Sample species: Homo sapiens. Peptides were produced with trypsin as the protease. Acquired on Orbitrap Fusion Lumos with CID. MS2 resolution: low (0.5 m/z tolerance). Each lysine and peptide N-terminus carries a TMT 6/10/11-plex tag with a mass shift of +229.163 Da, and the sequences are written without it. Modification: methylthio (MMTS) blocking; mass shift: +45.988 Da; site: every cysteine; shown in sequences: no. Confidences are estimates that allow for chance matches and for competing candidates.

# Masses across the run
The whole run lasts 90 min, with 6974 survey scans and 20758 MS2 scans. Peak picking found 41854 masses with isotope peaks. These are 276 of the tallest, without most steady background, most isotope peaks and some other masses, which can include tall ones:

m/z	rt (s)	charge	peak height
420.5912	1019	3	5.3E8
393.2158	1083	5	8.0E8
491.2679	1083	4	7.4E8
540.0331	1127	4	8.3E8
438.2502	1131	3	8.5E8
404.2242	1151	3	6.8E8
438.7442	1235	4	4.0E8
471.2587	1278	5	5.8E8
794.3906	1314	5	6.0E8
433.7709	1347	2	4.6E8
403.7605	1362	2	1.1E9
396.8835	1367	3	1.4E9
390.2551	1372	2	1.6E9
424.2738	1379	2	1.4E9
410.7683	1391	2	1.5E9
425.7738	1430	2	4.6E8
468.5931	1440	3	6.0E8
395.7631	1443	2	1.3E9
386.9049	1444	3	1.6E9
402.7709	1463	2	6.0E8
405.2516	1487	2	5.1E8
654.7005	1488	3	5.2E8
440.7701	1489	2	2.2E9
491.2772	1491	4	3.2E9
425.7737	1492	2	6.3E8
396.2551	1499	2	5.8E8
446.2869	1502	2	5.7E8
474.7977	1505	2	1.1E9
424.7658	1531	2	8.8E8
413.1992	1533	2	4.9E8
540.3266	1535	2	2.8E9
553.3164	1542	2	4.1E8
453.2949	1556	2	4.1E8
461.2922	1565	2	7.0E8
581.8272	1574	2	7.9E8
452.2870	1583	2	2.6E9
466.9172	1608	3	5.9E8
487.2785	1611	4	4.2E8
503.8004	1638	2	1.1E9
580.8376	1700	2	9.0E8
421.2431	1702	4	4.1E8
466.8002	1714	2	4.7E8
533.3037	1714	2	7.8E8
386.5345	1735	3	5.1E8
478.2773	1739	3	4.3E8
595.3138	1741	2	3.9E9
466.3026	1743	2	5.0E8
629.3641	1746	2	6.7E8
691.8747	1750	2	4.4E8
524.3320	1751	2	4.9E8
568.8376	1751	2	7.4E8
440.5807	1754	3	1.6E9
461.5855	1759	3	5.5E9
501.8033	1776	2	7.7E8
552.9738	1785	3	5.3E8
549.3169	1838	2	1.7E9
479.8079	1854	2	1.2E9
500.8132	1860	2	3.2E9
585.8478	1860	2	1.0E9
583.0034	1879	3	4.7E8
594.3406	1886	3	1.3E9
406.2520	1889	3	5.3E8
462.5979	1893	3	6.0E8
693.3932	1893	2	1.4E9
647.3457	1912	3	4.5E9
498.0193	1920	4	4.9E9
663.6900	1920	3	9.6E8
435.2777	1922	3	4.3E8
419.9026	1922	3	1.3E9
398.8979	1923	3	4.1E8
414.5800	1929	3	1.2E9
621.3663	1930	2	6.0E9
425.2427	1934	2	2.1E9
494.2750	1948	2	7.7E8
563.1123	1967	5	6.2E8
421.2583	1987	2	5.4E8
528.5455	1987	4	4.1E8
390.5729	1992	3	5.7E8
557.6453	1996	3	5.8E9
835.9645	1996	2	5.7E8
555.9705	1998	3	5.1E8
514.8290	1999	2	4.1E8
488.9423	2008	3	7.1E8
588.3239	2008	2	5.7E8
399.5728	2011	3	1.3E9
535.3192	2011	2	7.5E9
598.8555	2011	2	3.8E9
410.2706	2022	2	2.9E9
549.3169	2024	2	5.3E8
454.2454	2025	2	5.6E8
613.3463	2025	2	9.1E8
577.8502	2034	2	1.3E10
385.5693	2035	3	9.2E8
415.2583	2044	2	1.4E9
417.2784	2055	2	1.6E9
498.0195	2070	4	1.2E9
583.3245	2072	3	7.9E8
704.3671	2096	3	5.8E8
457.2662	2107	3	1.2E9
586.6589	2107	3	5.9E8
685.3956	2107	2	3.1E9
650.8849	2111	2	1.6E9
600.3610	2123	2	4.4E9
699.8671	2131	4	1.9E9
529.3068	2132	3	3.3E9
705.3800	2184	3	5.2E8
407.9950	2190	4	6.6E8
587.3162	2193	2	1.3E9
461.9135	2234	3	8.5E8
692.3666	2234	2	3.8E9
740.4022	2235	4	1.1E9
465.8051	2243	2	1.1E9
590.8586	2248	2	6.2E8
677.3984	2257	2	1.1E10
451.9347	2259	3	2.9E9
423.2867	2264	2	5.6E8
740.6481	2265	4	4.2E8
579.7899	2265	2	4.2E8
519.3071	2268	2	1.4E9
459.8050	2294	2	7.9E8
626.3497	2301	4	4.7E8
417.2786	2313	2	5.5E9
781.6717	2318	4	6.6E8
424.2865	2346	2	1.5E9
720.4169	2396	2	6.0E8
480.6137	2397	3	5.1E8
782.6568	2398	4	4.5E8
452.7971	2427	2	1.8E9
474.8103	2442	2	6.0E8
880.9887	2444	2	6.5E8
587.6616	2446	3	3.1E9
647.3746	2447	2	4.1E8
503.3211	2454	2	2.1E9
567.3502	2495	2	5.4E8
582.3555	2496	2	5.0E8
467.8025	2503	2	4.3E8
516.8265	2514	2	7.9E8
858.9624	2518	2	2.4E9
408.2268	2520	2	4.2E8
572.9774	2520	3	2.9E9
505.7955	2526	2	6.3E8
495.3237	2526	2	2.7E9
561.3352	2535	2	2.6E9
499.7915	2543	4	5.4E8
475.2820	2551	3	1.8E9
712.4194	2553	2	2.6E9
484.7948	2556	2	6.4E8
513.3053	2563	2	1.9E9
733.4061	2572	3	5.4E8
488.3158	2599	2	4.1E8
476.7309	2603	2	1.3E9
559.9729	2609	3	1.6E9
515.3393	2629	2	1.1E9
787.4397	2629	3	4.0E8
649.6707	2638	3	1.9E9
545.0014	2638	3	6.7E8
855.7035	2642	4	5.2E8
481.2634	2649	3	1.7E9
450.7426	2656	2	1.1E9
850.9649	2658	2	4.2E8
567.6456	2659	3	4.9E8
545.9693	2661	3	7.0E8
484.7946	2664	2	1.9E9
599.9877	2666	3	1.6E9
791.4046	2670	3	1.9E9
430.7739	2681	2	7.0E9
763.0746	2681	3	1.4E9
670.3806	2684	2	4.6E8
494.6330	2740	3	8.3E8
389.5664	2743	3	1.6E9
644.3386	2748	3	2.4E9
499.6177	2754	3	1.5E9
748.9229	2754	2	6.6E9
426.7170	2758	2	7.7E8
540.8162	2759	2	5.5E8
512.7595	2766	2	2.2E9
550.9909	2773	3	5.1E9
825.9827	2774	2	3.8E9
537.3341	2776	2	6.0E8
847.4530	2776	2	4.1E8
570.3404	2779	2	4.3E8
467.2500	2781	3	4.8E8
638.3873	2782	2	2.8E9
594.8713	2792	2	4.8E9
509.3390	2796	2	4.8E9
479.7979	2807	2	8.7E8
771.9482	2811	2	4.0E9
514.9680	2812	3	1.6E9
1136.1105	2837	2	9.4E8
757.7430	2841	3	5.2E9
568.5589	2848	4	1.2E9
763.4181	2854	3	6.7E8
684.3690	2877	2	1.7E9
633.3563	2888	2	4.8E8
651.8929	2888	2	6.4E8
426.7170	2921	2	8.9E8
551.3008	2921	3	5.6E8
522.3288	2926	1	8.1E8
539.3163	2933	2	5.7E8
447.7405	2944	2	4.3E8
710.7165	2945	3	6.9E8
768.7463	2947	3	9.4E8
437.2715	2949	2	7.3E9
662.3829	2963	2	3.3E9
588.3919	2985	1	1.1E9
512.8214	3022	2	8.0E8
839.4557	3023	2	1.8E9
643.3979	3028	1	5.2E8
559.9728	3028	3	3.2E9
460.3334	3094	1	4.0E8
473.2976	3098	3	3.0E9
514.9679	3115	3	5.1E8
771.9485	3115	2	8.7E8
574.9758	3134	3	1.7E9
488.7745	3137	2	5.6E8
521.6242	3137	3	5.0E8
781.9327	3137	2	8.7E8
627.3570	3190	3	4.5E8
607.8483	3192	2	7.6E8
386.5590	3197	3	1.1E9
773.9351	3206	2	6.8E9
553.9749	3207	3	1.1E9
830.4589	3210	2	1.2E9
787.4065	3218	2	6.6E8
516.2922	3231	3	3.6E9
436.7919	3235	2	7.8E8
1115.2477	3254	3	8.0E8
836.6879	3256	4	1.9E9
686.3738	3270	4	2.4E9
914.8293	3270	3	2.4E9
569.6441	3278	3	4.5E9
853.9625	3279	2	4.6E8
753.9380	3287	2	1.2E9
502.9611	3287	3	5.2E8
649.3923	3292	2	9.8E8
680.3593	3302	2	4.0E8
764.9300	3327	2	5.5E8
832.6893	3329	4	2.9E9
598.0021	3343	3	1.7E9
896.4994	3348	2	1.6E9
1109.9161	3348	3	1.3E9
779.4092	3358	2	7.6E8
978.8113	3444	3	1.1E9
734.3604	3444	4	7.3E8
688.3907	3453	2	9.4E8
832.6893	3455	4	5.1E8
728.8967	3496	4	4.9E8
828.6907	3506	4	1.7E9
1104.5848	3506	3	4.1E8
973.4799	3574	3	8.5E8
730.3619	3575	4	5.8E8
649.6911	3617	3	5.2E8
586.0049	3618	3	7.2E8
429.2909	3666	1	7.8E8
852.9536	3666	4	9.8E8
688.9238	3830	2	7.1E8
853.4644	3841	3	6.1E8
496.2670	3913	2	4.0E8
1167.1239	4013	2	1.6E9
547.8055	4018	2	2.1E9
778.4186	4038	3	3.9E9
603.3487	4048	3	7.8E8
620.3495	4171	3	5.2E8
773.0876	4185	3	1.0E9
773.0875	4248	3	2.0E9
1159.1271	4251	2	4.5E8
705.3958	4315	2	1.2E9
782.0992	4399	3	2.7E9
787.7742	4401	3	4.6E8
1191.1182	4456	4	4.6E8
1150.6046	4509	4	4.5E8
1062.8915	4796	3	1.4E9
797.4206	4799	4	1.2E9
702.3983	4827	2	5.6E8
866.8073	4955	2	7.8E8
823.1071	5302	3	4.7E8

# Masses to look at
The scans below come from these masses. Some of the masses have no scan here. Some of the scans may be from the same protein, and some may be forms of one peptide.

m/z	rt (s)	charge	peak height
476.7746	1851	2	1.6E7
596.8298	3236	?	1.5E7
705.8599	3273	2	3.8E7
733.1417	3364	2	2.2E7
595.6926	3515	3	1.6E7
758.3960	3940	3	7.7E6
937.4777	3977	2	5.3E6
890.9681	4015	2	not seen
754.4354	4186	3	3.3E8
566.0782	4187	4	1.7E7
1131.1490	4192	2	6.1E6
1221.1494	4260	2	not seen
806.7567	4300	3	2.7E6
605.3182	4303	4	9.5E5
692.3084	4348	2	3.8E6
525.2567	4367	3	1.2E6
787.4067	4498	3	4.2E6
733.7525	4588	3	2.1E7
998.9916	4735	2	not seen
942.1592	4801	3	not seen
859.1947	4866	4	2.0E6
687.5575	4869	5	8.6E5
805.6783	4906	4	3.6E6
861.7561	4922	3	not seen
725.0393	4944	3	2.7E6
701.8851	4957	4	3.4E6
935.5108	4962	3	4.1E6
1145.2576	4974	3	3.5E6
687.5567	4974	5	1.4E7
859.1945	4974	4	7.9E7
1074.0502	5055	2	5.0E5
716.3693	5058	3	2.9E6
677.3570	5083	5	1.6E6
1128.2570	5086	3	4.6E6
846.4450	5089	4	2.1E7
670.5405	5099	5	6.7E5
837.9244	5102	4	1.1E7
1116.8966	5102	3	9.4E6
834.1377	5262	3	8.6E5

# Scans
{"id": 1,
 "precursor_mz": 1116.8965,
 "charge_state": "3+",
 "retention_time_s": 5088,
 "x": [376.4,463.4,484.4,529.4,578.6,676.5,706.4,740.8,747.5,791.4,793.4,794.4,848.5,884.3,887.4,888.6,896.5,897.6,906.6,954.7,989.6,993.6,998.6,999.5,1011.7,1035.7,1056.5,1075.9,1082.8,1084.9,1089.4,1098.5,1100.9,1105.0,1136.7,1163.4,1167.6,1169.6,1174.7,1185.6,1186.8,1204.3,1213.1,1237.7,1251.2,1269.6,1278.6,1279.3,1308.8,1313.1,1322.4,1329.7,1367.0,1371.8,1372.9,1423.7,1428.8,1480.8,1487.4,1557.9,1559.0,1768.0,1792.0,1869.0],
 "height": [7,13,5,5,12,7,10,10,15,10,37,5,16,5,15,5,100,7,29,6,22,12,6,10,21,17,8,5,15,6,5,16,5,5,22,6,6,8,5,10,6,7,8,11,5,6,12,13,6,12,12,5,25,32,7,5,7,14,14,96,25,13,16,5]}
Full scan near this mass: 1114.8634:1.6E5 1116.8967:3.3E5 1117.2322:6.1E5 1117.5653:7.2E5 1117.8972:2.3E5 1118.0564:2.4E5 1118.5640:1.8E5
Candidates, best first:
* ISVFATYSSGEGEPLTGDATTELSQDSK - 99%
Protein: Collagen alpha-1(XII) chain (COL12A1, Q99715)
Peak assignments:
| m/z | ion |
|---|---|
| 376.4 | y1 |
| 463.4 | y2 |
| 578.6 | y3 |
| 706.4 | y4 |
| 793.4 | y5 |
| 906.6 | y6 |
| 1035.7 | y7 |
| 1136.7 | y8 |
| 1237.7 | y9 |
| 1308.8 | y10 |
| 1423.7 | y11 |
| 1480.8 | y12 |
| 740.8 | y12^2+ |
| 791.4 | y13^2+ |
| 1792.0 | y15 |
| 896.5 | y15^2+ |
| 989.6 | y17^2+ |
| 1082.8 | y19^2+ |
| 1169.6 | y21^2+ |
| 1251.2 | y22^2+ |
| 529.4 | b3 |
| 676.5 | b4 |
| 747.5 | b5 |
| 1011.7 | b7 |
| 1185.6 | b9 |
| 1371.8 | b11 |
| 1428.8 | b12 |
| 1557.9 | b13 |
| 1768.0 | b15 |
| 1869.0 | b16 |
| 1056.5 | b19^2+ |
| 1278.6 | b23^2+ |
| 1322.4 | b24^2+ |
| 1487.4 | b27^2+ |
| 993.6 | b7-H2O |
| 954.7 | b17-H2O^2+ |
| 1213.1 | b22-H2O^2+ |
| 1269.6 | b23-H2O^2+ |
| 794.4 | y5 13C |
| 1186.8 | b9 13C |
| 1372.9 | b11 13C |
| 1559.0 | b13 13C |

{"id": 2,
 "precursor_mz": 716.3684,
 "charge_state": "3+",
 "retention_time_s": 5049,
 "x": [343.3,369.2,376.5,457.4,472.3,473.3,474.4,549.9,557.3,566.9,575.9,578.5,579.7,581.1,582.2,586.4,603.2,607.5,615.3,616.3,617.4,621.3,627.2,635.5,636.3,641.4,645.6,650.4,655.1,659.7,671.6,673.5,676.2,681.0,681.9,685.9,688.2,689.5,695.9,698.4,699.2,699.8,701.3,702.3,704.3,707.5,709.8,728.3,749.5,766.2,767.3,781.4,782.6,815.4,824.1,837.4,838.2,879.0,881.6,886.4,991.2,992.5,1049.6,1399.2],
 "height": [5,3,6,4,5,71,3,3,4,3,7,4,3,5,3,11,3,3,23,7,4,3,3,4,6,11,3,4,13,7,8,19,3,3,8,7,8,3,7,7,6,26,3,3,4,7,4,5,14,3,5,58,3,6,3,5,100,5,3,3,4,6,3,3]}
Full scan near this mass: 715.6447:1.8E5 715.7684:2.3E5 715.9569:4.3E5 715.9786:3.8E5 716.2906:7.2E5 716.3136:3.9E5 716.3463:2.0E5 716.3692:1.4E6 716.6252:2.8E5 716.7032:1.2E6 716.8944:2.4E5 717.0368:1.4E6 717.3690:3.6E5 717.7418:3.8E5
Candidates, best first:
* EGYQGDGLTCVYIPK - 98%
Protein: Nephronectin (NPNT, Q6UXI9)
Peak assignments:
| m/z | ion |
|---|---|
| 376.5 | y1 |
| 473.3 | y2 |
| 586.4 | y3 |
| 749.5 | y4 |
| 549.9 | y7^2+ |
| 707.5 | b4 |
| 1049.6 | b8 |
| 575.9 | b9^2+ |
| 650.4 | b10^2+ |
| 699.8 | b11^2+ |
| 781.4 | b12^2+ |
| 838.2 | b13^2+ |
| 641.4 | b10-H2O^2+ |
| 474.4 | y2 13C |

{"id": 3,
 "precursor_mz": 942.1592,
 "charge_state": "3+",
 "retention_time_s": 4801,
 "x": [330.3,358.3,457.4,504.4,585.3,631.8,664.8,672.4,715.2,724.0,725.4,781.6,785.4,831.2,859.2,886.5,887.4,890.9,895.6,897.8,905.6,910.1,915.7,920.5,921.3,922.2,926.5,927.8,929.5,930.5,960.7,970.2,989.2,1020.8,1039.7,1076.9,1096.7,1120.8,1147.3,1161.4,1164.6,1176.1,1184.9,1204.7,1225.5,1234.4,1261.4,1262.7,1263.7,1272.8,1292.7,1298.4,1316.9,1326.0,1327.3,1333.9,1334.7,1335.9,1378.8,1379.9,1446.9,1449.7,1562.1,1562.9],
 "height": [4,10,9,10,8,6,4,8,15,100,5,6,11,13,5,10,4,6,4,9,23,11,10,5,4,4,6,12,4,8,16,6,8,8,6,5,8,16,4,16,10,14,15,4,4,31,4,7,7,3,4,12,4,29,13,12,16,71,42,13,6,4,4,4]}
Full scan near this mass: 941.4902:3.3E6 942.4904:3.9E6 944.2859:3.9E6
Candidates, best first:
* QVQSLTCEVDALKGTNESLER - 99%
Protein: Vimentin (VIM, P08670)
Peak assignments:
| m/z | ion |
|---|---|
| 504.4 | y4 |
| 905.6 | y8 |
| 1262.7 | y9 |
| 1446.9 | y11 |
| 724.0 | y11^2+ |
| 1562.1 | y12 |
| 781.6 | y12^2+ |
| 831.2 | y13^2+ |
| 895.6 | y14^2+ |
| 970.2 | y15^2+ |
| 1020.8 | y16^2+ |
| 1120.8 | y18^2+ |
| 1184.9 | y19^2+ |
| 1234.4 | y20^2+ |
| 358.3 | b1 |
| 457.4 | b2 |
| 585.3 | b3 |
| 672.4 | b4 |
| 785.4 | b5 |
| 886.5 | b6 |
| 1164.6 | b8 |
| 1378.8 | b10 |
| 1449.7 | b11 |
| 725.4 | b11^2+ |
| 1562.9 | b12 |
| 960.7 | b13^2+ |
| 989.2 | b14^2+ |
| 1039.7 | b15^2+ |
| 1096.7 | b16^2+ |
| 1161.4 | b17^2+ |
| 1204.7 | b18^2+ |
| 1261.4 | b19^2+ |
| 1326.0 | b20^2+ |
| 715.2 | y11-H2O^2+ |
| 1316.9 | b20-H2O^2+ |
| 330.3 | a1 |
| 1379.9 | b10 13C |

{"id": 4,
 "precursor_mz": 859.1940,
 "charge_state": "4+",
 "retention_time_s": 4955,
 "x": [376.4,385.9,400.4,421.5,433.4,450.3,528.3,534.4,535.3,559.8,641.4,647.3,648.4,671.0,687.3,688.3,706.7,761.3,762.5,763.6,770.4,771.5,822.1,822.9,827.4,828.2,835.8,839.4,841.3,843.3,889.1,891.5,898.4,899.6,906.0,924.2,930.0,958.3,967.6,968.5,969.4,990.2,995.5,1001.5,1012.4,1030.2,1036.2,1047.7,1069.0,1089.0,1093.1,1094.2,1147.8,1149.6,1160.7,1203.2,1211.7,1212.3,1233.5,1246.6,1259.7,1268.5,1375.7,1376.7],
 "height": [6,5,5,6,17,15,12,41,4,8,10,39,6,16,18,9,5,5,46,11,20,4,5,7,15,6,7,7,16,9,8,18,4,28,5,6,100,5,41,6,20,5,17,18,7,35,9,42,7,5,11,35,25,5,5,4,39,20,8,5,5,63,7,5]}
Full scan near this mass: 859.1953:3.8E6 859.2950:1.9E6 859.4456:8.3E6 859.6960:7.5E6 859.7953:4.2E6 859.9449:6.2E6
Candidates, best first:
* VAQLEAQCQEPCKDTVQIHDITGK - 99%
Protein: Fibrinogen gamma chain (FGG, P02679)
Peak assignments:
| m/z | ion |
|---|---|
| 376.4 | y1 |
| 433.4 | y2 |
| 534.4 | y3 |
| 647.3 | y4 |
| 762.5 | y5 |
| 899.6 | y6 |
| 450.3 | y6^2+ |
| 671.0 | y10^2+ |
| 1030.2 | y14^2+ |
| 687.3 | y14^3+ |
| 1233.5 | y17^2+ |
| 1036.2 | y23^3+ |
| 400.4 | b2 |
| 528.3 | b3 |
| 641.4 | b4 |
| 770.4 | b5 |
| 841.3 | b6 |
| 969.4 | b7 |
| 1246.6 | b9 |
| 1375.7 | b10 |
| 990.2 | b13^2+ |
| 1047.7 | b14^2+ |
| 1147.8 | b16^2+ |
| 1211.7 | b17^2+ |
| 1268.5 | b18^2+ |
| 891.5 | b19^3+ |
| 930.0 | b20^3+ |
| 967.6 | b21^3+ |
| 1001.5 | b22^3+ |
| 1149.6 | y16-H2O^2+ |
| 995.5 | y7-NH3 or b22-H2O^3+ |
| 535.3 | y3 13C |
| 648.4 | y4 13C |
| 763.6 | y5 13C |
| 771.5 | b5 13C |
| 1376.7 | b10 13C |

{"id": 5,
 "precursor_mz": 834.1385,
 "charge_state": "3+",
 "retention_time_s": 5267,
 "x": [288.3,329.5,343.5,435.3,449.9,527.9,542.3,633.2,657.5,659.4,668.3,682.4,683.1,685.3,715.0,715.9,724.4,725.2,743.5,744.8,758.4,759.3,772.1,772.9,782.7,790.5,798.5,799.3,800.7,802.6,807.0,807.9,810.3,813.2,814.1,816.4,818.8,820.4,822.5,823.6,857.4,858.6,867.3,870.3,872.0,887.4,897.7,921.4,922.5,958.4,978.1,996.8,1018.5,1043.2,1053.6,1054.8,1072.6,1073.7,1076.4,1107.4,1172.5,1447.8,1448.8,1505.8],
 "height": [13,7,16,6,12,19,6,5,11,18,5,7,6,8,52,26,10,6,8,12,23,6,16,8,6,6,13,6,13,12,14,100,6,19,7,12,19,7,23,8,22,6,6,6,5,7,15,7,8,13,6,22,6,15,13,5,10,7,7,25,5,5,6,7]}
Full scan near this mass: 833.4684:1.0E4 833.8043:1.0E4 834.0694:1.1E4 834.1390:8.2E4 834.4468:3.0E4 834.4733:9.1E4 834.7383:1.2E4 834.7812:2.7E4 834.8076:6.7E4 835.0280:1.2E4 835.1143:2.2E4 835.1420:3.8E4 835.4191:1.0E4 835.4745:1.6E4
Candidates, best first:
* RLGELVVGPYDNTVVLEELR - 99%
Protein: Collagen alpha-1(XII) chain (COL12A1, Q99715)
Peak assignments:
| m/z | ion |
|---|---|
| 288.3 | y2 |
| 659.4 | y5 |
| 758.4 | y6 |
| 857.4 | y7 |
| 958.4 | y8 |
| 1072.6 | y9 |
| 1447.8 | y12 |
| 724.4 | y12^2+ |
| 802.6 | y14^2+ |
| 685.3 | b4 |
| 343.5 | b4^2+ |
| 798.5 | b5 |
| 897.7 | b6 |
| 1053.6 | b8 |
| 715.0 | b11^2+ |
| 772.1 | b12^2+ |
| 822.5 | b13^2+ |
| 872.0 | b14^2+ |
| 978.1 | b16^2+ |
| 1107.4 | b18^2+ |
| 668.3 | b4-NH3 |
| 657.5 | b10^2+ or a4 |
| 759.3 | y6 13C |
| 799.3 | b5 13C |
| 858.6 | y7 13C |
| 1054.8 | b8 13C |
| 1073.7 | y9 13C |
| 1448.8 | y12 13C |

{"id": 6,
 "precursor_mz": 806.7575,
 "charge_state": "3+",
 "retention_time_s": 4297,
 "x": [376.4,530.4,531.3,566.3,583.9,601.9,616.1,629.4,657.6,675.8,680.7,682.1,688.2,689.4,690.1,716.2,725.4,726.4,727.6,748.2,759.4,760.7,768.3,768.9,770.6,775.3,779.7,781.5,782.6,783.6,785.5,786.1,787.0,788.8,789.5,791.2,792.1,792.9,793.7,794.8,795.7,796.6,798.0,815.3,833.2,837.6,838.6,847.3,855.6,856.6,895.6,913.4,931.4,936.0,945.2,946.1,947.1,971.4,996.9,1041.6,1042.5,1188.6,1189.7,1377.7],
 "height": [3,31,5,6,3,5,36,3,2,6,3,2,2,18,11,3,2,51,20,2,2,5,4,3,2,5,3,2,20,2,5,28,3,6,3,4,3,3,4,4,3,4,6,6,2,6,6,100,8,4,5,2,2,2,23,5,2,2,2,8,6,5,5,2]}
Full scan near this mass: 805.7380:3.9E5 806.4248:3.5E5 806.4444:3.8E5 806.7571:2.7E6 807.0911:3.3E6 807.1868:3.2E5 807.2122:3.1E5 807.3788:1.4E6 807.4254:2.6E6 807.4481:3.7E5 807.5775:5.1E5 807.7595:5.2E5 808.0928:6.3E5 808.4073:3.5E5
Candidates, best first:
* DVTHSTM(+15.99)NVFWEPVPGK - 98%
Protein: Collagen alpha-1(XII) chain (COL12A1, Q99715)
Peak assignments:
| m/z | ion |
|---|---|
| 376.4 | y1 |
| 530.4 | y3 |
| 629.4 | y4 |
| 726.4 | y5 |
| 855.6 | y6 |
| 1041.6 | y7 |
| 1188.6 | y8 |
| 566.3 | b8^2+ |
| 616.1 | b9^2+ |
| 1377.7 | b10 |
| 689.4 | b10^2+ |
| 782.6 | b11^2+ |
| 847.3 | b12^2+ |
| 895.6 | b13^2+ |
| 945.2 | b14^2+ |
| 531.3 | y3 13C |
| 727.6 | y5 13C |
| 856.6 | y6 13C |
| 1042.5 | y7 13C |
| 1189.7 | y8 13C |

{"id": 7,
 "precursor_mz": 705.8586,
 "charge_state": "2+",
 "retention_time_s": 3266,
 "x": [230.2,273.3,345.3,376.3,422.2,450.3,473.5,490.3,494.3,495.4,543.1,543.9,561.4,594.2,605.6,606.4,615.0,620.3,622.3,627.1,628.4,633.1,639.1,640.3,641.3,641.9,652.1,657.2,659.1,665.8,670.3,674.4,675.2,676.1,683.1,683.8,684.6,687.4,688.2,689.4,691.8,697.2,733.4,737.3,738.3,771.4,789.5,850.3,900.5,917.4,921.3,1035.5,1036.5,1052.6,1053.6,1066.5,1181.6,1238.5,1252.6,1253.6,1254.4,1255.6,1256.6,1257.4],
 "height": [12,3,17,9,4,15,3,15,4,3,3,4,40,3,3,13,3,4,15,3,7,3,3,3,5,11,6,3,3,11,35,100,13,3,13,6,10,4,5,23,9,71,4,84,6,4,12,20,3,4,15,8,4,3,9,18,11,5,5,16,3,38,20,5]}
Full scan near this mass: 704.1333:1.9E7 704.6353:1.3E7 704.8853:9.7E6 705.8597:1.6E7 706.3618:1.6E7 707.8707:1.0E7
Candidates, best first:
* DCQDIANK - 99%
Protein: Fibrinogen gamma chain (FGG, P02679)
Peak assignments:
| m/z | ion |
|---|---|
| 376.3 | y1 |
| 490.3 | y2 |
| 561.4 | y3 |
| 674.4 | y4 |
| 789.5 | y5 |
| 917.4 | y6 |
| 1066.5 | y7 |
| 345.3 | b1 |
| 494.3 | b2 |
| 622.3 | b3 |
| 737.3 | b4 |
| 850.3 | b5 |
| 921.3 | b6 |
| 1035.5 | b7 |
| 771.4 | y5-H2O |
| 900.5 | y6-NH3 |
| 450.3 | y6-H2O^2+ |
| 594.2 | a3 |
| 697.2 | parent-H2O^2+ |
| 675.2 | y4 13C |
| 738.3 | b4 13C |
| 1036.5 | b7 13C |

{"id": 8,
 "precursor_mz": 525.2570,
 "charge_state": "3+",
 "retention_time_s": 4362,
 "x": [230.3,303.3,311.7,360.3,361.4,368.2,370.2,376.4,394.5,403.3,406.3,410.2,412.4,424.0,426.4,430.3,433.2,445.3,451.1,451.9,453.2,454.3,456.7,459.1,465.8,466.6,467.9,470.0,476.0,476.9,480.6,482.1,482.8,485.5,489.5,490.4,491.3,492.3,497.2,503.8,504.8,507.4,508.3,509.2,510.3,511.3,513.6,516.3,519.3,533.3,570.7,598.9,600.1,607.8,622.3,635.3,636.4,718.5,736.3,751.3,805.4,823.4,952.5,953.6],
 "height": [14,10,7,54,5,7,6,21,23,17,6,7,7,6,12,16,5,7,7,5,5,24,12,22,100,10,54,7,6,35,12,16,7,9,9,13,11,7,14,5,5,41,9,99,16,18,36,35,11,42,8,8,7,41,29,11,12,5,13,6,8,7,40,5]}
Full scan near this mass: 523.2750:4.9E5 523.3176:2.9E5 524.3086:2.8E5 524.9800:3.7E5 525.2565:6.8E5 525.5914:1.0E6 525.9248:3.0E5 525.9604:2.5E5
Candidates, best first:
* YIETSELCGGAR - 99%
Protein: Dynamin-1-like protein (DNM1L, O00429)
Peak assignments:
| m/z | ion |
|---|---|
| 303.3 | y3 |
| 360.3 | y4 |
| 509.2 | y5 |
| 622.3 | y6 |
| 311.7 | y6^2+ |
| 751.3 | y7 |
| 376.4 | y7^2+ |
| 635.3 | b3 |
| 736.3 | b4 |
| 823.4 | b5 |
| 952.5 | b6 |
| 476.9 | b6^2+ |
| 533.3 | b7^2+ |
| 607.8 | b8^2+ |
| 636.4 | b9^2+ |
| 718.5 | b4-H2O |
| 805.4 | b5-H2O |
| 467.9 | b6-H2O^2+ |
| 598.9 | b8-H2O^2+ |
| 519.3 | parent-H2O^3+ |
| 361.4 | y4 13C |
| 510.3 | y5 13C |
| 953.6 | b6 13C |

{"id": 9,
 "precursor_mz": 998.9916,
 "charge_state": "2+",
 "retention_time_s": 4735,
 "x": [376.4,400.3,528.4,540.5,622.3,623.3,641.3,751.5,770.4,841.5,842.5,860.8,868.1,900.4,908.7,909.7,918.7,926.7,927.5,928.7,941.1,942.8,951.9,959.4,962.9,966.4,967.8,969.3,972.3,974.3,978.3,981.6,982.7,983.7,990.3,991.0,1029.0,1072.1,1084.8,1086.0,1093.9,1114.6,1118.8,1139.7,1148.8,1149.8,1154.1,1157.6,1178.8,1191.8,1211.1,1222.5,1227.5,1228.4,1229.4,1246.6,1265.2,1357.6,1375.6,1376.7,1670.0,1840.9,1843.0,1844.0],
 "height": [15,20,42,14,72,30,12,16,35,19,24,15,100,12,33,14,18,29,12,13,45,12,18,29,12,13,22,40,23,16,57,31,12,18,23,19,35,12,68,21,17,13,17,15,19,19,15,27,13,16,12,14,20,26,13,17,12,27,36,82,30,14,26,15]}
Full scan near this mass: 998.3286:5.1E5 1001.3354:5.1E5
Against scan 4, the neutral mass is about 1436.78 Da lighter. The peaks in common include scan 4's b2, b3, b4, b5, b6, b9, b10 and y1.
Candidates, best first:
* VAQLEAQCQEPCK - 99%
Protein: Fibrinogen gamma chain (FGG, P02679)
Peak assignments:
| m/z | ion |
|---|---|
| 376.4 | y1 |
| 622.3 | y3 |
| 1227.5 | y8 |
| 400.3 | b2 |
| 528.4 | b3 |
| 641.3 | b4 |
| 770.4 | b5 |
| 841.5 | b6 |
| 1246.6 | b9 |
| 1375.6 | b10 |
| 1357.6 | b10-H2O |
| 990.3 | parent-H2O^2+ |

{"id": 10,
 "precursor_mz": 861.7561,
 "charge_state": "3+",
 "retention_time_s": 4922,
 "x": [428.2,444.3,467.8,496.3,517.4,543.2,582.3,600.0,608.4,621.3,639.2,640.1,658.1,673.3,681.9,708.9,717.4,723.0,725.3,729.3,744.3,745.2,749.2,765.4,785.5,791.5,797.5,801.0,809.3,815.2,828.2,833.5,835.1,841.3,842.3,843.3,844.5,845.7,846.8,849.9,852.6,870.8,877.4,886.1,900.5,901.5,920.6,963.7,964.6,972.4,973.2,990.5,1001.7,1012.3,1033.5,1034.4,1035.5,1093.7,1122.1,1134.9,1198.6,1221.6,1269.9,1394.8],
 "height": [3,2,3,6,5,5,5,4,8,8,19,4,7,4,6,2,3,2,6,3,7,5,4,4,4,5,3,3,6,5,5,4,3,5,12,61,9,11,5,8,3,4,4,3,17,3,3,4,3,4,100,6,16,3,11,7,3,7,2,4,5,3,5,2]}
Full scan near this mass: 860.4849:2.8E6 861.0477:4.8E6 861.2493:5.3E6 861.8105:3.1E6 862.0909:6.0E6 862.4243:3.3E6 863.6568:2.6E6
Candidates, best first:
* N(+0.98)FASVQGVSLESGSFPSYSAYR - 80%
Protein: Collagen alpha-1(XII) chain (COL12A1, Q99715), if the peptide is right
Peak assignments:
| m/z | ion |
|---|---|
| 496.3 | y4 |
| 843.3 | y7 |
| 990.5 | y8 |
| 1221.6 | y11 |
| 749.2 | b5 |
| 877.4 | b6 |
| 1033.5 | b8 |
| 729.3 | y6-NH3 |
| 972.4 | y8-H2O |
| 845.7 | y16-NH3^2+ |
| 844.5 | y7 13C |
| 1034.4 | b8 13C |

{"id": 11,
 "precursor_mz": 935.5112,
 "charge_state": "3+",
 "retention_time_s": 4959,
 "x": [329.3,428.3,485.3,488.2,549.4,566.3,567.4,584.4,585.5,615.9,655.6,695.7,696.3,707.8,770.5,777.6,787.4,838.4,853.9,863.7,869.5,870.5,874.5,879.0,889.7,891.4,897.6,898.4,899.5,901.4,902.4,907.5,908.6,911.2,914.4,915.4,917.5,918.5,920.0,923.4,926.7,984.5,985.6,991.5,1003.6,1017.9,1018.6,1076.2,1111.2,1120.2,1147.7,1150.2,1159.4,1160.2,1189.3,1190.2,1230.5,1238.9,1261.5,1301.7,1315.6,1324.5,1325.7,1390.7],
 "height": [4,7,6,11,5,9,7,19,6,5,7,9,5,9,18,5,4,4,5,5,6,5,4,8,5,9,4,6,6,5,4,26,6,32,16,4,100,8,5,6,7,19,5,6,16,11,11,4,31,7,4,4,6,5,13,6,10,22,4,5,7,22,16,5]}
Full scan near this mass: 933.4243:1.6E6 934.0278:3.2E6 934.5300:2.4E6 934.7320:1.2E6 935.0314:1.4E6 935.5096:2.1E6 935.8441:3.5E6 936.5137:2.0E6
Candidates, best first:
* VVGVADVDYNELANIASKPSER - 99%
Protein: Collagen alpha-1(XII) chain (COL12A1, Q99715)
Peak assignments:
| m/z | ion |
|---|---|
| 488.2 | y4 |
| 1003.6 | y7 |
| 615.9 | y9^2+ |
| 1301.7 | y10 |
| 707.8 | y11^2+ |
| 911.2 | y14^2+ |
| 1017.9 | y16^2+ |
| 1111.2 | y18^2+ |
| 1189.3 | y20^2+ |
| 1238.9 | y21^2+ |
| 329.3 | b1 |
| 428.3 | b2 |
| 485.3 | b3 |
| 584.4 | b4 |
| 655.6 | b5 |
| 770.5 | b6 |
| 869.5 | b7 |
| 984.5 | b8 |
| 1147.7 | b9 |
| 1390.7 | b11 |
| 695.7 | b11^2+ |
| 1159.4 | b18^2+ |
| 1315.6 | b21^2+ |
| 1150.2 | b18-H2O^2+ |
| 585.5 | b4 13C |

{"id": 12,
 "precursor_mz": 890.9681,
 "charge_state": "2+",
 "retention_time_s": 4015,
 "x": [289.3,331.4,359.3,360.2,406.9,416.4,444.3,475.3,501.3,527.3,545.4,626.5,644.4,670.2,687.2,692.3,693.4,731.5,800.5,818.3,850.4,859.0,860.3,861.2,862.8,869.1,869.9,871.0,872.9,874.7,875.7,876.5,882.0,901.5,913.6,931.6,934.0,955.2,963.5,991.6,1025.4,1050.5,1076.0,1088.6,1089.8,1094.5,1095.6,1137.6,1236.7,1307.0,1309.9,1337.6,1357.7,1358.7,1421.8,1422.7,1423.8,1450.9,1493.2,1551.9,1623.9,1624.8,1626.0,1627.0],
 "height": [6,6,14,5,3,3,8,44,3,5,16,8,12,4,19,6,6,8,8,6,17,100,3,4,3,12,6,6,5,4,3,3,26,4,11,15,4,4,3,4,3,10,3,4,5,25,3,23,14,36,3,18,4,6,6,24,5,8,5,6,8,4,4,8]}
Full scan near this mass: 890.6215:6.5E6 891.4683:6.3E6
Candidates, best first:
* TITVSSLYPDGEGGR - 99%
Protein: Collagen alpha-1(XII) chain (COL12A1, Q99715)
Peak assignments:
| m/z | ion |
|---|---|
| 475.3 | y5 |
| 687.2 | y7 |
| 850.4 | y8 |
| 963.5 | y9 |
| 1050.5 | y10 |
| 1137.6 | y11 |
| 1236.7 | y12 |
| 1337.6 | y13 |
| 1450.9 | y14 |
| 444.3 | b2 |
| 545.4 | b3 |
| 644.4 | b4 |
| 731.5 | b5 |
| 931.6 | b7 |
| 1094.5 | b8 |
| 1307.0 | b10 |
| 670.2 | y7-NH3 |
| 527.3 | b3-H2O |
| 626.5 | b4-H2O |
| 800.5 | b6-H2O |
| 913.6 | b7-H2O |
| 416.4 | a2 |
| 882.0 | parent-H2O^2+ |
| 1095.6 | b8 13C |

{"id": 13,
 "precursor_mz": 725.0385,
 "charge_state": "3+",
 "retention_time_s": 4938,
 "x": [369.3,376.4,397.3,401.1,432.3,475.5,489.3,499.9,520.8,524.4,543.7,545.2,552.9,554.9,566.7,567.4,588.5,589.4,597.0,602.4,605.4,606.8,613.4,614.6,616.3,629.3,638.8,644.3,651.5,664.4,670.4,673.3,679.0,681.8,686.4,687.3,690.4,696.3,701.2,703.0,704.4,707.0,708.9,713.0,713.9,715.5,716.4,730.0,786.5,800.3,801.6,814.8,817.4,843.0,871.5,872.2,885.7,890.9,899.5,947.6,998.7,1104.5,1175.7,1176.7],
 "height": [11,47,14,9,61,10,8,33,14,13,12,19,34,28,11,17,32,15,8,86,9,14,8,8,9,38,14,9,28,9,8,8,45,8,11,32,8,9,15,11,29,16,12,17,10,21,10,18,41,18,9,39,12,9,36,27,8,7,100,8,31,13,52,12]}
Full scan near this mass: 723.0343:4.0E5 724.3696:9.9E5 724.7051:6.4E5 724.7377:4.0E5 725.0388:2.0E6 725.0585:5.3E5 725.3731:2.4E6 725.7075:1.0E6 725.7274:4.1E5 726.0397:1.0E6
Candidates, best first:
* GNYSTDQLCVLDNVK - 99%
Protein: HEAT repeat-containing protein 3 (HEATR3, Q7Z4Q2)
Peak assignments:
| m/z | ion |
|---|---|
| 376.4 | y1 |
| 475.5 | y2 |
| 704.4 | y4 |
| 817.4 | y5 |
| 401.1 | b2 |
| 651.5 | b4 |
| 554.9 | b8^2+ |
| 629.3 | b9^2+ |
| 679.0 | b10^2+ |
| 899.5 | b14^2+ |
| 686.4 | y4-H2O |

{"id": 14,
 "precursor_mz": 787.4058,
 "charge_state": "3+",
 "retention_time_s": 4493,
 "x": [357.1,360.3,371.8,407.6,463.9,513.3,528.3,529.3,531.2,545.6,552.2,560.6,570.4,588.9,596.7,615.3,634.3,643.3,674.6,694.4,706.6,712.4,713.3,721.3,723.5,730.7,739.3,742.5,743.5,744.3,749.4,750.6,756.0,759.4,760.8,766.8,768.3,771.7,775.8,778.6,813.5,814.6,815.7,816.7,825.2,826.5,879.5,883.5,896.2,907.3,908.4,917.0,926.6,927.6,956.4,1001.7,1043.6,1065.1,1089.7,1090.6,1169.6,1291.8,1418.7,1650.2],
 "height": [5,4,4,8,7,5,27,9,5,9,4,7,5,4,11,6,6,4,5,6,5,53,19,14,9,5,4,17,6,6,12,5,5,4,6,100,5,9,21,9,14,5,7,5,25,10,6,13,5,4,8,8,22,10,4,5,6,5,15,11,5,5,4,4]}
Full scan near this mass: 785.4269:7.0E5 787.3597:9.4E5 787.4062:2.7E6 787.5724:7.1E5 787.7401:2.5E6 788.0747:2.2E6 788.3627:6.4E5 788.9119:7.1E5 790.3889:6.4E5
Candidates, best first:
* SVNLVALYSDGEGNPSPAQGR - 99%
Protein: Collagen alpha-1(XII) chain (COL12A1, Q99715)
Peak assignments:
| m/z | ion |
|---|---|
| 360.3 | y3 |
| 528.3 | y5 |
| 615.3 | y6 |
| 712.4 | y7 |
| 826.5 | y8 |
| 883.5 | y9 |
| 643.3 | b4 |
| 742.5 | b5 |
| 813.5 | b6 |
| 407.6 | b6^2+ |
| 926.6 | b7 |
| 1089.7 | b8 |
| 545.6 | b8^2+ |
| 1291.8 | b10 |
| 739.3 | b12^2+ |
| 825.2 | b14^2+ |
| 917.0 | b16^2+ |
| 1065.1 | b19^2+ |
| 694.4 | y7-H2O |
| 513.3 | b3-NH3 |
| 908.4 | b16-H2O^2+ or b16-NH3^2+ |
| 529.3 | y5 13C |
| 713.3 | y7 13C |
| 743.5 | b5 13C |
| 814.6 | b6 13C |
| 927.6 | b7 13C |
| 1090.6 | b8 13C |

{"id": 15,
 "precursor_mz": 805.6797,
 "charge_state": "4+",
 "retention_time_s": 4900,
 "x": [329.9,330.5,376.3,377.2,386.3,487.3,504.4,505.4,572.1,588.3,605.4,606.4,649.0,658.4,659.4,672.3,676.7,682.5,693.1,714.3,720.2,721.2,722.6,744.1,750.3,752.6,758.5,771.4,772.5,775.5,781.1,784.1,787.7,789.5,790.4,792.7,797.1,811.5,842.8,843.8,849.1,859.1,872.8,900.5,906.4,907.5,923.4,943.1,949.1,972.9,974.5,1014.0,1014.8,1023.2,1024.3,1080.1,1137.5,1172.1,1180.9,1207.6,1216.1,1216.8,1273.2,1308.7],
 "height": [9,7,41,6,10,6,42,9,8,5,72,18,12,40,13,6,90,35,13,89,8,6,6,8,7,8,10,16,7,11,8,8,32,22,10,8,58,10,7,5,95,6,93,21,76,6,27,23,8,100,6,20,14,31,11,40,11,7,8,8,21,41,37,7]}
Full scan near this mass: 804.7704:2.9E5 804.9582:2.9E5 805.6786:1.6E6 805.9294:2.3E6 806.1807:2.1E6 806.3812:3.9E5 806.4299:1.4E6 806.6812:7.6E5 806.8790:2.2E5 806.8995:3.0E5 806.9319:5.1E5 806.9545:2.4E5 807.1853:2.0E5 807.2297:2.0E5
Candidates, best first:
* FDLGLPNRDQTDDQVTIDSALATQK - 99%
Protein: Isocitrate dehydrogenase [NADP], mitochondrial (IDH2, P48735)
Peak assignments:
| m/z | ion |
|---|---|
| 376.3 | y1 |
| 504.4 | y2 |
| 789.5 | y5 |
| 752.6 | y12^2+ |
| 872.8 | y22^3+ |
| 775.5 | b5 |
| 572.1 | b8^2+ |
| 923.4 | b14^2+ |
| 972.9 | b15^2+ |
| 1023.2 | b16^2+ |
| 1137.5 | b18^2+ |
| 1180.9 | b19^2+ |
| 1216.1 | b20^2+ |
| 487.3 | y2-NH3 |
| 658.4 | y4-H2O |
| 1014.0 | b16-H2O^2+ |
| 605.4 | y3 or b3 |
| 744.1 | b11^2+ or y12-NH3^2+ |
| 505.4 | y2 13C |
| 790.4 | y5 13C |

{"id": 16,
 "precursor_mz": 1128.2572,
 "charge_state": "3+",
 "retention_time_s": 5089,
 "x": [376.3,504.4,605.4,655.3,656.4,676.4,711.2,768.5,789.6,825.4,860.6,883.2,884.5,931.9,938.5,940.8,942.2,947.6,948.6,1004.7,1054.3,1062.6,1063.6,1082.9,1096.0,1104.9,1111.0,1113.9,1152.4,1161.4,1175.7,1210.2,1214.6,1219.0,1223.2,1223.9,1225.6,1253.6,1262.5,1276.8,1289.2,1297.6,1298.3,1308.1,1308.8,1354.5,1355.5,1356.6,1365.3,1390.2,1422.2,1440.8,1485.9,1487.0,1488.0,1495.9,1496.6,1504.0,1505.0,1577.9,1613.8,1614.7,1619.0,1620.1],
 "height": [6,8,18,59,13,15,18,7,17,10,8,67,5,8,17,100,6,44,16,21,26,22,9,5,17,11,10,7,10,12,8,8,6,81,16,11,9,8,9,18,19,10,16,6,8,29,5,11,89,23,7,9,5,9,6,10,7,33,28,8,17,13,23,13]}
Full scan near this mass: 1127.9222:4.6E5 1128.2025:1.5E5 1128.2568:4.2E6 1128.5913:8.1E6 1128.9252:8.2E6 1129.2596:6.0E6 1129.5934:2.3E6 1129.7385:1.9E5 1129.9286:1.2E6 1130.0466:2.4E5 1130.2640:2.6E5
Relative to scan 15, the neutral mass is about 163.06 Da heavier. The peaks in common include scan 15's y1, y2 and y5. Shifted by that mass, divided by the ion's charge: that scan's b5 to 938.5 (b6 here), b14^2+ to 1004.7 (b15^2+ here), b15^2+ to 1054.3 (b16^2+ here), b16^2+ to 1104.9 (b17^2+ here), b18^2+ to 1219.0 (b19^2+ here).
Candidates, best first:
* YFDLGLPNRDQTDDQVTIDSALATQK - 99%
Protein: Isocitrate dehydrogenase [NADP], mitochondrial (IDH2, P48735)
Peak assignments:
| m/z | ion |
|---|---|
| 376.3 | y1 |
| 504.4 | y2 |
| 605.4 | y3 |
| 676.4 | y4 |
| 789.6 | y5 |
| 860.6 | y6 |
| 947.6 | y7 |
| 1062.6 | y8 |
| 1175.7 | y9 |
| 1276.8 | y10 |
| 1504.0 | y12 |
| 1619.0 | y13 |
| 1223.2 | y20^2+ |
| 1422.2 | y24^2+ |
| 655.3 | b3 |
| 768.5 | b4 |
| 938.5 | b6 |
| 711.2 | b10^2+ |
| 883.2 | b13^2+ |
| 940.8 | b14^2+ |
| 1004.7 | b15^2+ |
| 1054.3 | b16^2+ |
| 1104.9 | b17^2+ |
| 1161.4 | b18^2+ |
| 1219.0 | b19^2+ |
| 1262.5 | b20^2+ |
| 1297.6 | b21^2+ |
| 1354.5 | b22^2+ |
| 1485.9 | y12-H2O |
| 825.4 | b5 or b12^2+ |
| 656.4 | b3 13C |
| 948.6 | y7 13C |
| 1063.6 | y8 13C |
| 1505.0 | y12 13C |
| 1620.1 | y13 13C |

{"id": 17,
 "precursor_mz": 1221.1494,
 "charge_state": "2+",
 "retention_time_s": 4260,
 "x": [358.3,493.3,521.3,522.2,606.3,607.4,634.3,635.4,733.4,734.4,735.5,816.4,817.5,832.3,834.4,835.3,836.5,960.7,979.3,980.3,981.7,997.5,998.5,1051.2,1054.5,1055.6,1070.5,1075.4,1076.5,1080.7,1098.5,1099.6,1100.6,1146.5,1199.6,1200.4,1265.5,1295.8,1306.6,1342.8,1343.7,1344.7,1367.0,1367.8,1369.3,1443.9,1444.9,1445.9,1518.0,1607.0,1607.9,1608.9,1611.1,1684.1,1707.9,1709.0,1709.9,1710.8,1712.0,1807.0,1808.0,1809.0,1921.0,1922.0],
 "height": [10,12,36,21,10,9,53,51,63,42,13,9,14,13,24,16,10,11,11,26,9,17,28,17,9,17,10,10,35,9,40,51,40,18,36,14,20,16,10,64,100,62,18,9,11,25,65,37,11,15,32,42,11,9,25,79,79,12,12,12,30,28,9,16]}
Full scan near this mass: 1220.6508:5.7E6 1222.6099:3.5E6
Candidates, best first:
* QYLVTYTPVAGGETQEVTVR at M+1 - 99%
Protein: Collagen alpha-1(XII) chain (COL12A1, Q99715)
Peak assignments:
| m/z | ion |
|---|---|
| 832.3 | y7 |
| 1075.4 | y10 |
| 1146.5 | y11 |
| 1342.8 | y13 |
| 1443.9 | y14 |
| 1607.0 | y15 |
| 1707.9 | y16 |
| 1807.0 | y17 |
| 960.7 | y18^2+ |
| 358.3 | b1 |
| 521.3 | b2 |
| 634.3 | b3 |
| 733.4 | b4 |
| 834.4 | b5 |
| 997.5 | b6 |
| 1098.5 | b7 |
| 1608.9 | b13 |
| 816.4 | b5-H2O |
| 817.5 | b5-NH3 |
| 1080.7 | b7-H2O |
| 493.3 | a2 |
| 606.3 | a3 |
| 835.3 | b5 13C |

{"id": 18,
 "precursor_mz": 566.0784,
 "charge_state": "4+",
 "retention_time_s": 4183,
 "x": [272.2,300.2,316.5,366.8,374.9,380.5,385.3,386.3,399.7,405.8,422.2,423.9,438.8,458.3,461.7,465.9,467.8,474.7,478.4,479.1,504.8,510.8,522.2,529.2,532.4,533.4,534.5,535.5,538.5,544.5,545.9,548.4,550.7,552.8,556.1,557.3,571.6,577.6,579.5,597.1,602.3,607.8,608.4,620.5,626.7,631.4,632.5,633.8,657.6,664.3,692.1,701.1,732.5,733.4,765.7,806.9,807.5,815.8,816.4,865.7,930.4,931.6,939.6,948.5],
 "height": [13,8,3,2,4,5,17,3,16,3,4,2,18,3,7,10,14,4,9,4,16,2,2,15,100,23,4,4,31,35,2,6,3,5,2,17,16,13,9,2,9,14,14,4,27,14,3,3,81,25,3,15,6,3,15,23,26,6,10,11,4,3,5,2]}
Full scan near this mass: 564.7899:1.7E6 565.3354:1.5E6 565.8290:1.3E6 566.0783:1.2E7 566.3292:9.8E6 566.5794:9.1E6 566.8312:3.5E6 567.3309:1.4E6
Candidates, best first:
* N(+0.98)GKPVTTGVSETVFLPR - 95%
Protein: HLA class II histocompatibility antigen, DR alpha chain (HLA-DRA, P01903)
Peak assignments:
| m/z | ion |
|---|---|
| 272.2 | y2 |
| 385.3 | y3 |
| 532.4 | y4 |
| 631.4 | y5 |
| 732.5 | y6 |
| 948.5 | y8 |
| 478.4 | b5^2+ |
| 529.2 | b6^2+ |
| 579.5 | b7^2+ |
| 607.8 | b8^2+ |
| 657.6 | b9^2+ |
| 701.1 | b10^2+ |
| 765.7 | b11^2+ |
| 816.4 | b12^2+ |
| 865.7 | b13^2+ |
| 465.9 | y8-H2O^2+ |
| 386.3 | y3 13C |
| 533.4 | y4 13C |
| 632.5 | y5 13C |
| 733.4 | y6 13C |

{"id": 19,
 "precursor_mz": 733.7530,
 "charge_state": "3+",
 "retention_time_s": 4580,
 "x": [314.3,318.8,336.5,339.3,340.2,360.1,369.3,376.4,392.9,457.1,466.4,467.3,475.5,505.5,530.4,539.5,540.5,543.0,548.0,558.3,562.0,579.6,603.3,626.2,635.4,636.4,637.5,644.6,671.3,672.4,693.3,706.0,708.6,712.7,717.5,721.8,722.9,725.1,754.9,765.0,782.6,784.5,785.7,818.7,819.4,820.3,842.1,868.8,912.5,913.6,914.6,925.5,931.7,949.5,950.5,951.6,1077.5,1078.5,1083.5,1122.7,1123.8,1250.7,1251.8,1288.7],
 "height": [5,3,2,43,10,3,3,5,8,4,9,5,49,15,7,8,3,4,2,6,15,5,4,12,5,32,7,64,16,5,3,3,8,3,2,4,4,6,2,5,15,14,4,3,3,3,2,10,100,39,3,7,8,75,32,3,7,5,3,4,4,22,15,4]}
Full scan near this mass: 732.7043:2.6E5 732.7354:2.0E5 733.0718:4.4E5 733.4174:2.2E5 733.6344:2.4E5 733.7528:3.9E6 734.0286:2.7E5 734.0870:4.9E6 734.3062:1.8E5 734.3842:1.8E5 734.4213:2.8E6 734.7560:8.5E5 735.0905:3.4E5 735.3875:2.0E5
Candidates, best first:
* NN(+0.98)VILQPLQPDTPYK - 55%
* N(+0.98)NVILQPLQPDTPYK - 45%
Too few site-determining ions to place the modification firmly.
Protein: Collagen alpha-1(XII) chain (COL12A1, Q99715)
Peak assignments (top candidate):
| m/z | ion |
|---|---|
| 376.4 | y1 |
| 636.4 | y3 |
| 318.8 | y3^2+ |
| 369.3 | y4^2+ |
| 949.5 | y6 |
| 475.5 | y6^2+ |
| 1077.5 | y7 |
| 644.6 | y9^2+ |
| 708.6 | y10^2+ |
| 765.0 | y11^2+ |
| 558.3 | b3 |
| 671.3 | b4 |
| 784.5 | b5 |
| 505.5 | b7^2+ |
| 1122.7 | b8 |
| 562.0 | b8^2+ |
| 1250.7 | b9 |
| 626.2 | b9^2+ |
| 782.6 | b12^2+ |
| 912.5 | b6 or b14^2+ |
| 637.5 | y3 13C |
| 672.4 | b4 13C |
| 950.5 | y6 13C |
| 1078.5 | y7 13C |
| 1251.8 | b9 13C |

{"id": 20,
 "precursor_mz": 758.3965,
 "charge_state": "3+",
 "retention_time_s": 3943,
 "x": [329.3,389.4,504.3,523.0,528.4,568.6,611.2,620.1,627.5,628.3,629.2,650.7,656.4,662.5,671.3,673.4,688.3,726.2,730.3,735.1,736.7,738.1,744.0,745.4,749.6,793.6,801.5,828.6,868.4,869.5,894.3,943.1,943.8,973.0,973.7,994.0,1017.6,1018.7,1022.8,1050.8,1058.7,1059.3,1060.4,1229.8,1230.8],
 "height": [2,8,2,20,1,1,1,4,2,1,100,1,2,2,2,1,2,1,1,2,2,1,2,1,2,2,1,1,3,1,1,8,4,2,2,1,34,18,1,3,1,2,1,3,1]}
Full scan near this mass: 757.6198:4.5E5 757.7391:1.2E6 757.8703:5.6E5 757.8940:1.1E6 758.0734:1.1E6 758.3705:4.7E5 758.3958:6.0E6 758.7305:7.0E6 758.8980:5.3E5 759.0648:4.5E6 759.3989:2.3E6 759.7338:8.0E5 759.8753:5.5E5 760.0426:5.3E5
Candidates, best first:
* VTGWGATDPDSLRPSDTLR - 99%
Protein: Granzyme K (GZMK, P49863)
Peak assignments:
| m/z | ion |
|---|---|
| 389.4 | y3 |
| 688.3 | y6 |
| 523.0 | y9^2+ |
| 629.2 | y11^2+ |
| 329.3 | b1 |
| 1017.6 | b8 |
| 1229.8 | b10 |
| 943.1 | b16^2+ |
| 620.1 | y11-H2O^2+ |
| 1018.7 | b8 13C |
| 1230.8 | b10 13C |

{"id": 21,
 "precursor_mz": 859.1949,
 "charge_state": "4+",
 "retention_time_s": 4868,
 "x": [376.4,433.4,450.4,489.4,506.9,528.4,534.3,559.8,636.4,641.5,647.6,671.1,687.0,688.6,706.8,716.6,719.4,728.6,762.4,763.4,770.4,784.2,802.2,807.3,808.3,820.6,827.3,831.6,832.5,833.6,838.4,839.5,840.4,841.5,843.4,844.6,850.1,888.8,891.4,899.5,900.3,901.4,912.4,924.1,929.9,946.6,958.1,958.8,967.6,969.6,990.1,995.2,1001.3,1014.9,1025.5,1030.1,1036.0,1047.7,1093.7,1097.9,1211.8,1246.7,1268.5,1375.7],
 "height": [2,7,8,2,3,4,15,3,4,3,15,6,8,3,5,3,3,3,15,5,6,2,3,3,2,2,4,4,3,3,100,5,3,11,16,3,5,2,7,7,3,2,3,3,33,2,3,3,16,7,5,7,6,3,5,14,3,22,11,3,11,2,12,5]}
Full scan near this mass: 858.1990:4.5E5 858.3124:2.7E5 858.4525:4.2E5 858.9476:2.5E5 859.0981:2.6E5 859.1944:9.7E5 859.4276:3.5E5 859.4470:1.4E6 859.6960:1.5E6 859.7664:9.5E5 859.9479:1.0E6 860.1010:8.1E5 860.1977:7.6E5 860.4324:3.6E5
Same precursor as scan 4. Recurring here: scan 4's y1, y2, y3, y4, y5, y6, y14^2+ and y14^3+.
Candidates, best first:
* VAQLEAQCQEPCKDTVQIHDITGK - 99%
Protein: Fibrinogen gamma chain (FGG, P02679)
Peak assignments:
| m/z | ion |
|---|---|
| 376.4 | y1 |
| 433.4 | y2 |
| 534.3 | y3 |
| 647.6 | y4 |
| 762.4 | y5 |
| 899.5 | y6 |
| 1030.1 | y14^2+ |
| 687.0 | y14^3+ |
| 528.4 | b3 |
| 641.5 | b4 |
| 770.4 | b5 |
| 841.5 | b6 |
| 969.6 | b7 |
| 1246.7 | b9 |
| 1375.7 | b10 |
| 990.1 | b13^2+ |
| 1047.7 | b14^2+ |
| 1211.8 | b17^2+ |
| 1268.5 | b18^2+ |
| 929.9 | b20^3+ |
| 967.6 | b21^3+ |
| 763.4 | y5 13C |
| 900.3 | y6 13C |

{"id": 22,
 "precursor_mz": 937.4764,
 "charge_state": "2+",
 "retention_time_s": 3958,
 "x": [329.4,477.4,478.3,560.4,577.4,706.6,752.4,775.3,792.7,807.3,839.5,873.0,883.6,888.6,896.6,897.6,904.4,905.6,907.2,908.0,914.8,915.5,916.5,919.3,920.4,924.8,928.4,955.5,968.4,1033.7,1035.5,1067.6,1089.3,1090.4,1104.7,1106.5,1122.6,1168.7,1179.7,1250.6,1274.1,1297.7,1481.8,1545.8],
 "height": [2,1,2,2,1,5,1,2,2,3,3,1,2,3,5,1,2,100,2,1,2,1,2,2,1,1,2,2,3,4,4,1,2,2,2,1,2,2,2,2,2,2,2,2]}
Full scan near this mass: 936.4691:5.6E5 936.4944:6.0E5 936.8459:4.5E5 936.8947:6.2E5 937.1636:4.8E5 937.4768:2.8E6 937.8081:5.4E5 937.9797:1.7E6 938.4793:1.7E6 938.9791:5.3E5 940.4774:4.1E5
Candidates, best first:
* VCVETVESGAM(+15.99)TK - 99%
Protein: Isocitrate dehydrogenase [NADP], mitochondrial (IDH2, P48735)
Peak assignments:
| m/z | ion |
|---|---|
| 839.5 | y6 |
| 968.4 | y7 |
| 1168.7 | y9 |
| 1545.8 | y12 |
| 706.6 | b4 |
| 807.3 | b5 |
| 1035.5 | b7 |
| 1250.6 | b10 |
| 888.6 | b6-H2O |
| 928.4 | parent-H2O^2+ |

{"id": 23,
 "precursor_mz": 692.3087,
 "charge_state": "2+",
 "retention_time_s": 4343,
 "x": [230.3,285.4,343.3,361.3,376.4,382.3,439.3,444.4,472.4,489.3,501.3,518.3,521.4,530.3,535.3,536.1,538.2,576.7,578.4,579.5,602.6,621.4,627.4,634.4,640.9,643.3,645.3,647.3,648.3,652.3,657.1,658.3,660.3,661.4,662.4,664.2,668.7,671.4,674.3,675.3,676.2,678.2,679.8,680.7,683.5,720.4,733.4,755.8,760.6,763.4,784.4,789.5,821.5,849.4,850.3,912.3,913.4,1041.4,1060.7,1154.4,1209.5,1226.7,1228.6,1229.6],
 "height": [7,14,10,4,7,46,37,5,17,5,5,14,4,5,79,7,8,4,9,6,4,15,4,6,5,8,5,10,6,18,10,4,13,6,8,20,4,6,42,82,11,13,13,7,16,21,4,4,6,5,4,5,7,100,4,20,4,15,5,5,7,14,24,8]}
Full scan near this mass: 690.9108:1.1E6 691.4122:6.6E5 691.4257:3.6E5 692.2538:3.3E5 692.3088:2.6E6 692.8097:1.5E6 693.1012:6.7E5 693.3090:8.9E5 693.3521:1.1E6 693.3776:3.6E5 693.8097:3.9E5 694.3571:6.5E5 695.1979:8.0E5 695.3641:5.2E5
Candidates, best first:
* LECVEPNCR - 99%
Protein: Large ribosomal subunit protein eL42 (RPL36A, P83881) (or a close relative)
Peak assignments:
| m/z | ion |
|---|---|
| 535.3 | y4 |
| 664.2 | y5 |
| 763.4 | y6 |
| 382.3 | y6^2+ |
| 912.3 | y7 |
| 1041.4 | y8 |
| 521.4 | y8^2+ |
| 343.3 | b1 |
| 472.4 | b2 |
| 621.4 | b3 |
| 720.4 | b4 |
| 849.4 | b5 |
| 1060.7 | b7 |
| 1209.5 | b8 |
| 518.3 | y4-NH3 |
| 647.3 | y5-NH3 |
| 444.4 | a2 |
| 821.5 | a5 |
| 683.5 | parent-H2O^2+ |
| 536.1 | y4 13C |
| 648.3 | y5-NH3 13C |
| 850.3 | b5 13C |
| 913.4 | y7 13C |

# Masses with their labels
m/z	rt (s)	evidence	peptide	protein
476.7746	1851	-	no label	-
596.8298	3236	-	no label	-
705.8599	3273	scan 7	DCQDIANK	FGG
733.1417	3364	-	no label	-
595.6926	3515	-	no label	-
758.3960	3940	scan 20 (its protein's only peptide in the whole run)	VTGWGATDPDSLRPSDTLR	GZMK (rests on one peptide)
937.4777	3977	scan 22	VCVETVESGAM(+15.99)TK	IDH2
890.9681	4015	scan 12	TITVSSLYPDGEGGR	COL12A1
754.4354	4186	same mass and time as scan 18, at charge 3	N(+0.98)GKPVTTGVSETVFLPR	HLA-DRA
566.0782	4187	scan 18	N(+0.98)GKPVTTGVSETVFLPR	HLA-DRA
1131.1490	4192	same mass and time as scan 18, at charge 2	N(+0.98)GKPVTTGVSETVFLPR	HLA-DRA
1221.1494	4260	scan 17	QYLVTYTPVAGGETQEVTVR at M+1	COL12A1
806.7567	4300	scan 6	DVTHSTM(+15.99)NVFWEPVPGK	COL12A1
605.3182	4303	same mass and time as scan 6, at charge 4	DVTHSTM(+15.99)NVFWEPVPGK	COL12A1
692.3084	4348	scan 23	LECVEPNCR	RPL36A (or a close relative)
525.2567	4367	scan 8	YIETSELCGGAR	DNM1L
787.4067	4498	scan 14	SVNLVALYSDGEGNPSPAQGR	COL12A1
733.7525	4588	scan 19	NN(+0.98)VILQPLQPDTPYK (site uncertain)	COL12A1
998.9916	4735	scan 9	VAQLEAQCQEPCK	FGG
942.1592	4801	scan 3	QVQSLTCEVDALKGTNESLER	VIM
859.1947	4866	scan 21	VAQLEAQCQEPCKDTVQIHDITGK	FGG
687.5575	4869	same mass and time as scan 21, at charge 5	VAQLEAQCQEPCKDTVQIHDITGK	FGG
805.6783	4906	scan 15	FDLGLPNRDQTDDQVTIDSALATQK	IDH2
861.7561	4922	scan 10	N(+0.98)FASVQGVSLESGSFPSYSAYR (uncertain)	COL12A1, if the peptide is right
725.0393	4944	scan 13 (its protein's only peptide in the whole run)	GNYSTDQLCVLDNVK	HEATR3 (rests on one peptide)
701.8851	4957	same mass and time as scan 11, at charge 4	VVGVADVDYNELANIASKPSER	COL12A1
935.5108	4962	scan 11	VVGVADVDYNELANIASKPSER	COL12A1
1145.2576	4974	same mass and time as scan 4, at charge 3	VAQLEAQCQEPCKDTVQIHDITGK	FGG
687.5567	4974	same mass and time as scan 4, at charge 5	VAQLEAQCQEPCKDTVQIHDITGK	FGG
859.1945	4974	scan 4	VAQLEAQCQEPCKDTVQIHDITGK	FGG
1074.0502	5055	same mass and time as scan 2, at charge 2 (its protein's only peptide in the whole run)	EGYQGDGLTCVYIPK	NPNT (rests on one peptide)
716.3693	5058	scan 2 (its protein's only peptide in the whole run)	EGYQGDGLTCVYIPK	NPNT (rests on one peptide)
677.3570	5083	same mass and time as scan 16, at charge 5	YFDLGLPNRDQTDDQVTIDSALATQK	IDH2
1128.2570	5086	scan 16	YFDLGLPNRDQTDDQVTIDSALATQK	IDH2
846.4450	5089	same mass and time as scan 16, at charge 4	YFDLGLPNRDQTDDQVTIDSALATQK	IDH2
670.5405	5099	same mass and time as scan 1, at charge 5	ISVFATYSSGEGEPLTGDATTELSQDSK	COL12A1
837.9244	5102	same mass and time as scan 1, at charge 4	ISVFATYSSGEGEPLTGDATTELSQDSK	COL12A1
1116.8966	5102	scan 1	ISVFATYSSGEGEPLTGDATTELSQDSK	COL12A1
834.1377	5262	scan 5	RLGELVVGPYDNTVVLEELR	COL12A1

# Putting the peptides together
- Scans 1, 5, 6, 11, 12, 14, 17 and 19: 8 peptides of Collagen alpha-1(XII) chain (COL12A1, Q99715). These scans cover residues 843-862, 973-1000, 1129-1148, 1576-1592, 1820-1834, 2001-2021, 2078-2092 and 2457-2478 of its 3063 residues. Scan 10 may belong here too.
- Scans 4, 7, 9 and 21: 3 peptides of Fibrinogen gamma chain (FGG, P02679). These scans cover residues 154-185 of its 453 residues.
- Scans 15, 16 and 22: 3 peptides of Isocitrate dehydrogenase [NADP], mitochondrial (IDH2, P48735). These scans cover residues 81-106 and 401-413 of its 452 residues.